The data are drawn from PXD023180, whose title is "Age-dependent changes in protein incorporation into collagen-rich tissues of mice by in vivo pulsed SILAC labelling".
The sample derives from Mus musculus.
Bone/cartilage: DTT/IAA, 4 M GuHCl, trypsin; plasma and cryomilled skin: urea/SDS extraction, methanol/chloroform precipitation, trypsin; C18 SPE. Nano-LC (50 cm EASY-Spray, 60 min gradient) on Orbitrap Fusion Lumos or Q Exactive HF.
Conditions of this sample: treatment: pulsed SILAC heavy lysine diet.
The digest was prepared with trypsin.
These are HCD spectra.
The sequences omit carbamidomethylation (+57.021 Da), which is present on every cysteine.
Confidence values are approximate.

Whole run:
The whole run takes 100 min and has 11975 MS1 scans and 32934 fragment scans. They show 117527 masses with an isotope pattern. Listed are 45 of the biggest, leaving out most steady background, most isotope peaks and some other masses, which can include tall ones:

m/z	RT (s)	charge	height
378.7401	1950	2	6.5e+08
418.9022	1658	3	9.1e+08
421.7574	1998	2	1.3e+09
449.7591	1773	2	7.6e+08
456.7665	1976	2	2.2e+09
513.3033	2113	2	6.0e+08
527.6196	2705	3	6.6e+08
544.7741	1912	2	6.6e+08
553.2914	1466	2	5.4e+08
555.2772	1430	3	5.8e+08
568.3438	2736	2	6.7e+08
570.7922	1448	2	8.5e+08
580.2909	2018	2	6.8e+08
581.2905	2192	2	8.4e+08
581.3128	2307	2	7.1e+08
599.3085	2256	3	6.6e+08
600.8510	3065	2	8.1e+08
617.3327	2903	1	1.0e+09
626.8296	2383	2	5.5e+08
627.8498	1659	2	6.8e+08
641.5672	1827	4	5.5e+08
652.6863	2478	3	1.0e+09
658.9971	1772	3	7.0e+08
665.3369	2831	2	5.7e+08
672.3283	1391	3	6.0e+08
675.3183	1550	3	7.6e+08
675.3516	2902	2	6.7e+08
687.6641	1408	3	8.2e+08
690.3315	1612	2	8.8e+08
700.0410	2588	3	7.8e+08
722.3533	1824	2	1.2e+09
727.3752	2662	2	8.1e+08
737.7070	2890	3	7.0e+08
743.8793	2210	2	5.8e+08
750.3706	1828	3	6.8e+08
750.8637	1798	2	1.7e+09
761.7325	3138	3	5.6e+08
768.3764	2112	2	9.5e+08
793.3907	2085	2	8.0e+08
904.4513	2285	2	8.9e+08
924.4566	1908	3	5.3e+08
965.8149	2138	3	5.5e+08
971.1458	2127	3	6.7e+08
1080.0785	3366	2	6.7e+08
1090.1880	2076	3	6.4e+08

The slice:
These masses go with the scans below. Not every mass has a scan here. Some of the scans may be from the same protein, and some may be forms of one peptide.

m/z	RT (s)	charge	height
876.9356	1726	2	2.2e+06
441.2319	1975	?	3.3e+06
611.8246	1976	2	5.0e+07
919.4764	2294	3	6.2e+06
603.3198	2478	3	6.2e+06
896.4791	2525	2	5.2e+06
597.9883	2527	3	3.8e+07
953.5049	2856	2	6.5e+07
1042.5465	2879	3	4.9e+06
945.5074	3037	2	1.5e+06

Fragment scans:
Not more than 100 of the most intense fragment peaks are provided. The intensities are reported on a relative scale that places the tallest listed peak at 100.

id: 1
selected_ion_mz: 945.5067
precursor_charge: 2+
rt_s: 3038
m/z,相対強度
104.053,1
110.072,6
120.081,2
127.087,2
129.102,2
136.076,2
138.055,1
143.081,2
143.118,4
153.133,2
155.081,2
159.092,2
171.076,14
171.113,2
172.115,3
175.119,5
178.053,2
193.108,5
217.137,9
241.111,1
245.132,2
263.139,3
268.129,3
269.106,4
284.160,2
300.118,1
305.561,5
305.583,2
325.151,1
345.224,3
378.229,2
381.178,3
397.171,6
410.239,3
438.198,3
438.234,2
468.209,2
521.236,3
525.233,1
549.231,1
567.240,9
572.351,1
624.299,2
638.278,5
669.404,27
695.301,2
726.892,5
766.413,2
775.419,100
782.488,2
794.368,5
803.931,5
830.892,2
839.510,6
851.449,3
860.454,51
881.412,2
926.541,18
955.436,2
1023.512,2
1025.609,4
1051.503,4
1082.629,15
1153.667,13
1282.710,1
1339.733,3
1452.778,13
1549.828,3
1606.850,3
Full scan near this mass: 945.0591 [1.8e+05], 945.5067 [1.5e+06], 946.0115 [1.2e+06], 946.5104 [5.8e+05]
Shortlist:
#1 GLP[+15.9949]GPP[+15.9949]GEAGVSGLPGGIGLR (confidence 0.90)
Annotation: internal-GP-CO 127.087 | internal-P[+15.9949]G-CO 143.081 | a2 143.118 | internal-GP 155.081 | internal-P[+15.9949]G 171.076 | b2 171.113 | y1 175.119 | internal-P[+15.9949]GP 268.129 | b3 284.160 | internal-P[+15.9949]GE 300.118 | internal-GPP[+15.9949]G 325.151 | y3 345.224 | internal-P[+15.9949]GPP[+15.9949] 381.178 | internal-PP[+15.9949]GE 397.171 | a5 410.239 | internal-P[+15.9949]GPP[+15.9949]G 438.198 | b5 438.234 | internal-PP[+15.9949]GEA 468.209 | internal-PP[+15.9949]GEAG 525.233 | internal-P[+15.9949]GPP[+15.9949]GE 567.240 | y6 572.351 | y7 669.404 | y16++ 726.892 | y17-H2O++ 766.413 | y17++ 775.419 | y8 782.488 | y18++ 803.931 | y9 839.510 | y19-H2O++ 851.449 | y19++ 860.454 | y10 926.541 | a12 1023.512 | y11 1025.609 | b12 1051.503 | y12 1082.629 | y13 1153.667 | y14 1282.710 | y15 1339.733 | y16 1452.778 | y17 1549.828 | y18 1606.850

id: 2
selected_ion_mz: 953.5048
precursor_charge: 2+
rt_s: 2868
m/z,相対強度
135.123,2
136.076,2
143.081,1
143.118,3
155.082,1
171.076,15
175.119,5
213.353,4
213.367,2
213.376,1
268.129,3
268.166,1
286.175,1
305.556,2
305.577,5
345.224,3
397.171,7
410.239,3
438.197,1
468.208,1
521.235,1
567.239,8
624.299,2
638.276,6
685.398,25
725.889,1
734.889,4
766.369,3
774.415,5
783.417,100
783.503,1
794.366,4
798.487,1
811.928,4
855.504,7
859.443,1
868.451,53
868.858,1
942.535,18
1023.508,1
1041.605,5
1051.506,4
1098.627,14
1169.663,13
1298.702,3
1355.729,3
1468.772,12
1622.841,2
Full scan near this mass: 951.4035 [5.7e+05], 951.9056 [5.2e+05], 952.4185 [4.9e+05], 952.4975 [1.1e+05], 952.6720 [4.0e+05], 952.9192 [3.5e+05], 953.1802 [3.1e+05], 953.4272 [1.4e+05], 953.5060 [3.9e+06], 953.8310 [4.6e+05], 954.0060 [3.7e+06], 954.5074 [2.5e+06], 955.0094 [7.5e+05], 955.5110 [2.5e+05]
Compared with scan 1, the neutral mass is about 16.00 Da heavier. Recurring here: that scan's b12, y1 and y3. Moved by the same mass: that scan's y7 to 685.398, y8 to 798.487, y9 to 855.504, y10 to 942.535, y11 to 1041.605.
Shortlist:
#1 GLP[+15.9949]GPP[+15.9949]GEAGVSGLP[+15.9949]GGIGLR (confidence 0.75)
Annotation: internal-P[+15.9949]G-CO 143.081 | a2 143.118 | internal-GP 155.082 | internal-P[+15.9949]G 171.076 | y1 175.119 | internal-P[+15.9949]GP 268.129 | y3 345.224 | internal-PP[+15.9949]GE 397.171 | internal-P[+15.9949]GPP[+15.9949]G 438.197 | internal-PP[+15.9949]GEA 468.208 | internal-P[+15.9949]GPP[+15.9949]GE 567.239 | y7 685.398 | y16-H2O++ 725.889 | y16++ 734.889 | y17-H2O++ 774.415 | y17++ 783.417 | y8 798.487 | y18++ 811.928 | y9 855.504 | y19-H2O++ 859.443 | y19++ 868.451 | y10 942.535 | a12 1023.508 | y11 1041.605 | b12 1051.506 | y12 1098.627 | y13 1169.663 | y14 1298.702 | y15 1355.729 | y16 1468.772 | y18 1622.841

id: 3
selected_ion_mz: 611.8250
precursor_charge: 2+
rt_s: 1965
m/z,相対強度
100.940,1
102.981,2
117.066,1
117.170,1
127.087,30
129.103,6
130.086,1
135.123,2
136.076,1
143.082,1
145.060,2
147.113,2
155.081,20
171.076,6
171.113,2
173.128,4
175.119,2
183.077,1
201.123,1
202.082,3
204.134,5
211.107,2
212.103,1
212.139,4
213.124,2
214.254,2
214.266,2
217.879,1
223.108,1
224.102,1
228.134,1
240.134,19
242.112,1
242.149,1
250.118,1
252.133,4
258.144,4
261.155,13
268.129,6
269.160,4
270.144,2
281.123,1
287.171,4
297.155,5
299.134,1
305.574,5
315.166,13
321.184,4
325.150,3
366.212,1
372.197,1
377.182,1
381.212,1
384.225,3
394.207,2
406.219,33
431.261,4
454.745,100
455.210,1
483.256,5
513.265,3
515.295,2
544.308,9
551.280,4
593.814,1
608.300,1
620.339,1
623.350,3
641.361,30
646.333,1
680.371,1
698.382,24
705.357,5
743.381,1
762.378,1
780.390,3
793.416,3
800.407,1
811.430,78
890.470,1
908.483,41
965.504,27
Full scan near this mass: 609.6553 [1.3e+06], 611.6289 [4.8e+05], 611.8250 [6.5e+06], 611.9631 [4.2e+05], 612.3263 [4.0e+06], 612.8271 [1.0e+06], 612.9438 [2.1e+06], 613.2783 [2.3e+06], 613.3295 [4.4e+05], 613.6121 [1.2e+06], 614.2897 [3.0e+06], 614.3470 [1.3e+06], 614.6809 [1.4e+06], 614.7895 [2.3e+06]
Shortlist:
#1 GSLGPP[+15.9949]GPP[+15.9949]GLGGK (confidence 0.75)
Annotation: a2 117.066 | internal-GP-CO 127.087 | y1-H2O 129.103 | y1-NH3 130.086 | internal-P[+15.9949]G-CO 143.082 | b2 145.060 | y1 147.113 | internal-GP 155.081 | internal-P[+15.9949]G 171.076 | internal-LG 171.113 | internal-SL-CO 173.128 | internal-SL 201.123 | y2 204.134 | internal-PP[+15.9949] 211.107 | internal-GLG 228.134 | b3-H2O 240.134 | b3 258.144 | y3 261.155 | internal-GPP[+15.9949] 268.129 | a4 287.171 | b4-H2O 297.155 | b4 315.166 | y7++ 321.184 | internal-GPP[+15.9949]G 325.150 | internal-LGPP[+15.9949] 381.212 | b5-H2O 394.207 | y9++ 406.219 | y5 431.261 | y10++ 454.745 | y11++ 483.256 | y6 544.308 | internal-P[+15.9949]GPP[+15.9949]GL 551.280 | y7 641.361 | y8 698.382 | y9 811.430 | y10 908.483 | y11 965.504

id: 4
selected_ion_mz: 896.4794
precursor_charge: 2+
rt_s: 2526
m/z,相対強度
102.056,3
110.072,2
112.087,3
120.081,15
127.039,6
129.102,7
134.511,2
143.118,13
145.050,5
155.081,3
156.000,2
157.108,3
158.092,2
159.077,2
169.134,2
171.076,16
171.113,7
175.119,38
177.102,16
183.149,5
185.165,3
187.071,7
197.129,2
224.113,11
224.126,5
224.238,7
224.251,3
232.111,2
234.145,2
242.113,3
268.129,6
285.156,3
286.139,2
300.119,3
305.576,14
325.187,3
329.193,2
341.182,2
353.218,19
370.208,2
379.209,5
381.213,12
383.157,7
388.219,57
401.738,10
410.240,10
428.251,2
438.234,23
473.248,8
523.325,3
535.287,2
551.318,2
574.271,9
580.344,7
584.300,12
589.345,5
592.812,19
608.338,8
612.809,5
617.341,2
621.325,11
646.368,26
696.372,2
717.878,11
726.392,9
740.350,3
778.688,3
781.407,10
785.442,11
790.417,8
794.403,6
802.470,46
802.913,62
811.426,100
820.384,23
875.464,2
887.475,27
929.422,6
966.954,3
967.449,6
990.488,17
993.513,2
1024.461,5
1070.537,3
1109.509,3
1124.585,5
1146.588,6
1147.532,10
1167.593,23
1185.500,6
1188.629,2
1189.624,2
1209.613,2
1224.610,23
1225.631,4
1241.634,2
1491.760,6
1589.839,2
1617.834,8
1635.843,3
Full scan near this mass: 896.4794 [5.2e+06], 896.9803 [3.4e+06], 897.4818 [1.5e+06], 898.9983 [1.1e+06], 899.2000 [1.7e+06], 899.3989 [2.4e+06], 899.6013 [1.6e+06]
Shortlist:
#1 GLP[+15.9949]GPLGPP[+15.9949]GDRGPIGFR (confidence 0.75)
Annotation: imm R-NH3 112.087 | imm F 120.081 | a2 143.118 | internal-GP 155.081 | y1-H2O 157.108 | y1-NH3 158.092 | internal-P[+15.9949]G 171.076 | b2 171.113 | y1 175.119 | internal-P[+15.9949]GP 268.129 | internal-GPLG 325.187 | b4 341.182 | y3 379.209 | internal-LP[+15.9949]GP 381.213 | internal-PP[+15.9949]GD 383.157 | a5 410.240 | b5 438.234 | a6 523.325 | internal-P[+15.9949]GPLGP 535.287 | b6 551.318 | a7 580.344 | y11-NH3++ 584.300 | y5 589.345 | y11++ 592.812 | b7 608.338 | y12-NH3++ 612.809 | y12++ 621.325 | y6 646.368 | y14-NH3++ 717.878 | y14++ 726.392 | y7-NH3 785.442 | y7 802.470 | y16-NH3++ 802.913 | y16++ 811.426 | b10 875.464 | precursor-H2O++ 887.475 | b11 990.488 | y10-NH3 1070.537 | b12 1146.588 | y11-NH3 1167.593 | y12-NH3 1224.610 | y12 1241.634 | y15-NH3 1491.760 | a17 1589.839 | b17 1617.834

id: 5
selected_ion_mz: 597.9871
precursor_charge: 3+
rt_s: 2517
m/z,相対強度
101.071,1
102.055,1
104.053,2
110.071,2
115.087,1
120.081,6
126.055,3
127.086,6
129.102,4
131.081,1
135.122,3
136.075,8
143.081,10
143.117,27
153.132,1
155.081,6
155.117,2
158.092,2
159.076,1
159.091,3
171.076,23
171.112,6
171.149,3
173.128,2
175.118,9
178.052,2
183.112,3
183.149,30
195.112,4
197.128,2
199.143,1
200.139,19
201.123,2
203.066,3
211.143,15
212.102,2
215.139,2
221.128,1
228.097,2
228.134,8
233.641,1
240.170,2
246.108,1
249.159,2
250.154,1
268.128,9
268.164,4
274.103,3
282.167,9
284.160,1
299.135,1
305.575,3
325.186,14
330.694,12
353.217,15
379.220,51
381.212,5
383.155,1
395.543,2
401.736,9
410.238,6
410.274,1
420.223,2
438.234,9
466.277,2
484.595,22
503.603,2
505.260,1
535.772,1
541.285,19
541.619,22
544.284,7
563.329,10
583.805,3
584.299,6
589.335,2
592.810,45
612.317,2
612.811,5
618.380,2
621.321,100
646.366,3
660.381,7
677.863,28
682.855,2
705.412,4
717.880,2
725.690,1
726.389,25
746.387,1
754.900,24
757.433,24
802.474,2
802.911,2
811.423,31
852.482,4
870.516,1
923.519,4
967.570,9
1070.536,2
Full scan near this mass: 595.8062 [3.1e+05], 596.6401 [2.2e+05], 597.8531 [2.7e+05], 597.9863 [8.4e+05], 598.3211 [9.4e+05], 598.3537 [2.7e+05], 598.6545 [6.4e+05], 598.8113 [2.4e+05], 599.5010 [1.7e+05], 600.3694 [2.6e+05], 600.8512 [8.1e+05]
Shortlist:
#1 GLP[+15.9949]GPLGPP[+15.9949]GDRGPIGFR (confidence 0.75)
Annotation: imm F 120.081 | internal-GP-CO 127.086 | internal-P[+15.9949]G-CO 143.081 | a2 143.117 | internal-GP 155.081 | y1-NH3 158.092 | internal-P[+15.9949]G 171.076 | b2 171.112 | y1 175.118 | internal-PL-CO 183.149 | internal-PL 211.143 | internal-P[+15.9949]GP 268.128 | internal-GPL 268.164 | b3 284.160 | internal-GPLG 325.186 | internal-LP[+15.9949]GP 381.212 | internal-PP[+15.9949]GD 383.155 | y7++ 401.736 | a5 410.238 | b5-H2O 420.223 | b5 438.234 | y15+++ 503.603 | y10-NH3++ 535.772 | y16+++ 541.285 | y16+++ M+1 541.619 | y10++ 544.284 | y11-H2O++ 583.805 | y11-NH3++ 584.299 | y11++ 592.810 | y12-H2O++ 612.317 | y12-NH3++ 612.811 | y12++ 621.321 | y6 646.366 | y13++ 677.863 | y14-NH3++ 717.880 | y14++ 726.389 | y15-NH3++ 746.387 | y15++ 754.900 | y16-NH3++ 802.911 | y16++ 811.423 | y10-NH3 1070.536

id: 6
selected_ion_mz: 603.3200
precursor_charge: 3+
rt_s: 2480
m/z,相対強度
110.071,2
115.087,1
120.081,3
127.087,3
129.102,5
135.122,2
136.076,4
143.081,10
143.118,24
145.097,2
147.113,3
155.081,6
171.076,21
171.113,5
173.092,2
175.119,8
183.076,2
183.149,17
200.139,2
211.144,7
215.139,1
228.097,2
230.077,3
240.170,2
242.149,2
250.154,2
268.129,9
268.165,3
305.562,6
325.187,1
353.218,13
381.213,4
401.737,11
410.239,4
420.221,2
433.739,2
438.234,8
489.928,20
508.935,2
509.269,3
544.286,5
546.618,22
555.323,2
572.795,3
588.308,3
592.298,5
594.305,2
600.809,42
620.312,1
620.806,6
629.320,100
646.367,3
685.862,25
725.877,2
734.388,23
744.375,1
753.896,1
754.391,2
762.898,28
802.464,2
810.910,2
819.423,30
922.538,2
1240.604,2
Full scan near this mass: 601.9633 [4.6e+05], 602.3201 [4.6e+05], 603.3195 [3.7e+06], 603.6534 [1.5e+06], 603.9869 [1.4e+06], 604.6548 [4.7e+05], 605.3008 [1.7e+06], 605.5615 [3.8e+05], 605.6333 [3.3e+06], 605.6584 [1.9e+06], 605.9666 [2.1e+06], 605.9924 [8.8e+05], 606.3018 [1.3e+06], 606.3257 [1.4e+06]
Shortlist:
#1 GLP[+15.9949]GPLGP[+15.9949]P[+15.9949]GDRGPIGFR (confidence 0.75)
Annotation: imm F 120.081 | internal-GP-CO 127.087 | internal-P[+15.9949]G-CO 143.081 | a2 143.118 | internal-GP 155.081 | internal-P[+15.9949]G 171.076 | b2 171.113 | y1 175.119 | internal-PL-CO 183.149 | internal-PL 211.144 | internal-P[+15.9949]GP 268.129 | internal-GPL 268.165 | internal-GPLG 325.187 | internal-LP[+15.9949]GP 381.213 | y7++ 401.737 | a5 410.239 | b5-H2O 420.221 | b5 438.234 | y15+++ 508.935 | y15+++ M+1 509.269 | y10++ 544.286 | y16+++ 546.618 | b12-H2O++ 572.795 | y11-NH3++ 592.298 | y11++ 600.809 | y12-H2O++ 620.312 | y12-NH3++ 620.806 | y12++ 629.320 | y6 646.367 | y13++ 685.862 | y14-NH3++ 725.877 | y14++ 734.388 | y15-H2O++ 753.896 | y15-NH3++ 754.391 | y15++ 762.898 | y7 802.464 | y16-NH3++ 810.910 | y16++ 819.423 | y12-NH3 1240.604

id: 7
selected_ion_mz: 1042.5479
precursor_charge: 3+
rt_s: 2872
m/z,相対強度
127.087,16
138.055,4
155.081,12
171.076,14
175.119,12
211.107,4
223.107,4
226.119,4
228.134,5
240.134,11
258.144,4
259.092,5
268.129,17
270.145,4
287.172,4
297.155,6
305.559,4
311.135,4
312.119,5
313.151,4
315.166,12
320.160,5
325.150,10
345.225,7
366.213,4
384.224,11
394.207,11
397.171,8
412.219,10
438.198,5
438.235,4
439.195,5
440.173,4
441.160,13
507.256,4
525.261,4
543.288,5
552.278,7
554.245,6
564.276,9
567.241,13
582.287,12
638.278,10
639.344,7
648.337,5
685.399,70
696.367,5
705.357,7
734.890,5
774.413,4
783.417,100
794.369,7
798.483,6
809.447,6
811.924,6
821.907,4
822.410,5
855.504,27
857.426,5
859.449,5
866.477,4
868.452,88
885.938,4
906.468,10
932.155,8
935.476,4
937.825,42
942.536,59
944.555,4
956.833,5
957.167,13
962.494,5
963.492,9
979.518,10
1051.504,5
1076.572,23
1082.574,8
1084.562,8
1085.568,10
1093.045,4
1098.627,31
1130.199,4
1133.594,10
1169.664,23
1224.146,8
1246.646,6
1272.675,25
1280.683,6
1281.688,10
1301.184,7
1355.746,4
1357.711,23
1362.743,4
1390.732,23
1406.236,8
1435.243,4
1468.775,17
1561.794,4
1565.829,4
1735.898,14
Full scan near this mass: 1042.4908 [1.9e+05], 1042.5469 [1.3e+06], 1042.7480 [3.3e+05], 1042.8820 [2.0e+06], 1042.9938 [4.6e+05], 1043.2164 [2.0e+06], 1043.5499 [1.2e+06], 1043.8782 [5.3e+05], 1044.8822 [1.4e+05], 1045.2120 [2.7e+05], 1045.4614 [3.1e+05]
Shortlist:
#1 GSLGPP[+15.9949]GP[+15.9949]P[+15.9949]GLGGKGLP[+15.9949]GPP[+15.9949]GEAGVSGLP[+15.9949]GGIGLR (confidence 0.75)
Annotation: internal-GP-CO 127.087 | internal-GP 155.081 | internal-P[+15.9949]G 171.076 | y1 175.119 | internal-PP[+15.9949] 211.107 | internal-GLG 228.134 | b3-H2O 240.134 | b3 258.144 | internal-GPP[+15.9949] 268.129 | a4 287.172 | b4-H2O 297.155 | b4 315.166 | internal-GPP[+15.9949]G 325.150 | y3 345.225 | a5 384.224 | b5-H2O 394.207 | internal-P[+15.9949]GP[+15.9949]P[+15.9949] 397.171 | b5 412.219 | internal-P[+15.9949]GPP[+15.9949]G 438.198 | b6-H2O 507.256 | b6 525.261 | b7-H2O 564.276 | internal-P[+15.9949]GPP[+15.9949]GE 567.241 | b7 582.287 | y7 685.399 | y16++ 734.890 | y17-H2O++ 774.413 | y17++ 783.417 | y8 798.483 | y18++ 811.924 | y9 855.504 | y19-H2O++ 859.449 | y19++ 868.452 | y10 942.536 | y32+++ 956.833 | y32+++ M+1 957.167 | y12 1098.627 | y13 1169.664 | y28++ 1272.675 | y14-NH3 1281.688 | y29++ 1301.184 | y30++ 1357.711 | a16 1362.743 | b16 1390.732 | y31++ 1406.236 | y16 1468.775 | y17 1565.829 | y19 1735.898

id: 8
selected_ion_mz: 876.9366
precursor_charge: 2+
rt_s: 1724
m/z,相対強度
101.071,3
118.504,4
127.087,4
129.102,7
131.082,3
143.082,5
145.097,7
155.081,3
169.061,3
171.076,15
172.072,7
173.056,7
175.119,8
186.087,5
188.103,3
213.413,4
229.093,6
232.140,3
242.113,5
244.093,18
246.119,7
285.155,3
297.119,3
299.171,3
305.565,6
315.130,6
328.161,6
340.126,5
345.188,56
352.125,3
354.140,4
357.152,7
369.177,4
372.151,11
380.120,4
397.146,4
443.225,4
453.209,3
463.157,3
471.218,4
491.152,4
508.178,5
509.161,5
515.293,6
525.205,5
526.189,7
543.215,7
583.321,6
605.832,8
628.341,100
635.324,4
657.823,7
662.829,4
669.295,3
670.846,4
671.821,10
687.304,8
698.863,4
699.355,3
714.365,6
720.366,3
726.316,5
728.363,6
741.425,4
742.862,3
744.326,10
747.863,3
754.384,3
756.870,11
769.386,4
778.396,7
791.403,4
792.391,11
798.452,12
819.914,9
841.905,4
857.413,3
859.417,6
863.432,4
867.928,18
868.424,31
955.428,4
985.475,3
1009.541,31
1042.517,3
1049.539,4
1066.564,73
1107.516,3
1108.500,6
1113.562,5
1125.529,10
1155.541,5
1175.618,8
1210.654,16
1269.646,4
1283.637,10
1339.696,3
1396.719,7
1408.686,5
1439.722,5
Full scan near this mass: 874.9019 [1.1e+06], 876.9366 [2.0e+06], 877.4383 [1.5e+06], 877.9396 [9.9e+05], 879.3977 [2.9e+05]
Shortlist: no peptide assigned

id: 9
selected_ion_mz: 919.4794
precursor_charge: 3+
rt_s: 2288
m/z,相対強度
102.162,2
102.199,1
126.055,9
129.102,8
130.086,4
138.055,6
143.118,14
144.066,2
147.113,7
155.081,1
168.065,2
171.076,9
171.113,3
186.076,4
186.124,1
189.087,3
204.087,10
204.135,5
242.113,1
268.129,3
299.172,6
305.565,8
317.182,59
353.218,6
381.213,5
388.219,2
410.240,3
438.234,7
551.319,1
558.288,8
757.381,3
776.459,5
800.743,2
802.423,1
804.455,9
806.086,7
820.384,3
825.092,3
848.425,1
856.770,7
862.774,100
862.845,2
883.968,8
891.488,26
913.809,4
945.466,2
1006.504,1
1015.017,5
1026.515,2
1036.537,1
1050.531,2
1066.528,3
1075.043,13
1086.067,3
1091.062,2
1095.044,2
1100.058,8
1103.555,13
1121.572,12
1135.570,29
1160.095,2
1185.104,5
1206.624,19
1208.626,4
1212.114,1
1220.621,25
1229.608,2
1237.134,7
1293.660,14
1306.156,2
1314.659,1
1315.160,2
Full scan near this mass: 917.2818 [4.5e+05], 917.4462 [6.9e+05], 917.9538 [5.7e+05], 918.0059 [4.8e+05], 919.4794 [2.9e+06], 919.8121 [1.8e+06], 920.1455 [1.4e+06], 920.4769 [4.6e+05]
Shortlist:
#1 GLP[+15.9949]GPLGPP[+15.9949]GDRGPIGFRGPP[+15.9949]GTP[+15.9949]GAP[+15.9949]GK (confidence 0.35)
Annotation: y1-H2O 129.102 | y1-NH3 130.086 | a2 143.118 | y1 147.113 | internal-GP 155.081 | internal-P[+15.9949]G 171.076 | b2 171.113 | y2-H2O 186.124 | y2 204.135 | internal-P[+15.9949]GA 242.113 | internal-P[+15.9949]GP 268.129 | y3-H2O 299.172 | y3 317.182 | internal-LP[+15.9949]GP 381.213 | y4 388.219 | a5 410.240 | b5 438.234 | b6 551.319 | y6 558.288 | y26+++ 825.092 | y27+++ 862.774 | y18++ 883.968 | precursor-NH3+++ 913.809 | y21++ 1026.515 | y22-NH3++ 1066.528 | y22++ 1075.043 | b23-H2O++ 1091.062 | y23-NH3++ 1095.044 | y23++ 1103.555 | y12-H2O 1121.572 | y24++ 1160.095 | b25++ 1185.104 | y25++ 1208.626 | b26-NH3++ 1212.114 | b26++ 1220.621 | y26++ 1237.134 | y27++ 1293.660

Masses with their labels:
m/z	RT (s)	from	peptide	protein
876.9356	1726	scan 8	unlabelled	-
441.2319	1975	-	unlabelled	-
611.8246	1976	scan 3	GSLGPP[+15.9949]GPP[+15.9949]GLGGK (uncertain)	Col9a3, if the peptide is right
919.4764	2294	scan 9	GLP[+15.9949]GPLGPP[+15.9949]GDRGPIGFRGPP[+15.9949]GTP[+15.9949]GAP[+15.9949]GK (only a guess)	Col9a3, if the peptide is right
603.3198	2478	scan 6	GLP[+15.9949]GPLGP[+15.9949]P[+15.9949]GDRGPIGFR (uncertain)	Col9a3, if the peptide is right
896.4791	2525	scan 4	GLP[+15.9949]GPLGPP[+15.9949]GDRGPIGFR (uncertain)	Col9a3, if the peptide is right
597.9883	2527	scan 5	GLP[+15.9949]GPLGPP[+15.9949]GDRGPIGFR (uncertain)	Col9a3, if the peptide is right
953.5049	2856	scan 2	GLP[+15.9949]GPP[+15.9949]GEAGVSGLP[+15.9949]GGIGLR (uncertain)	Col9a3, if the peptide is right
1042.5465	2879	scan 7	GSLGPP[+15.9949]GP[+15.9949]P[+15.9949]GLGGKGLP[+15.9949]GPP[+15.9949]GEAGVSGLP[+15.9949]GGIGLR (uncertain)	Col9a3, if the peptide is right
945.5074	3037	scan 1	GLP[+15.9949]GPP[+15.9949]GEAGVSGLPGGIGLR	Col9a3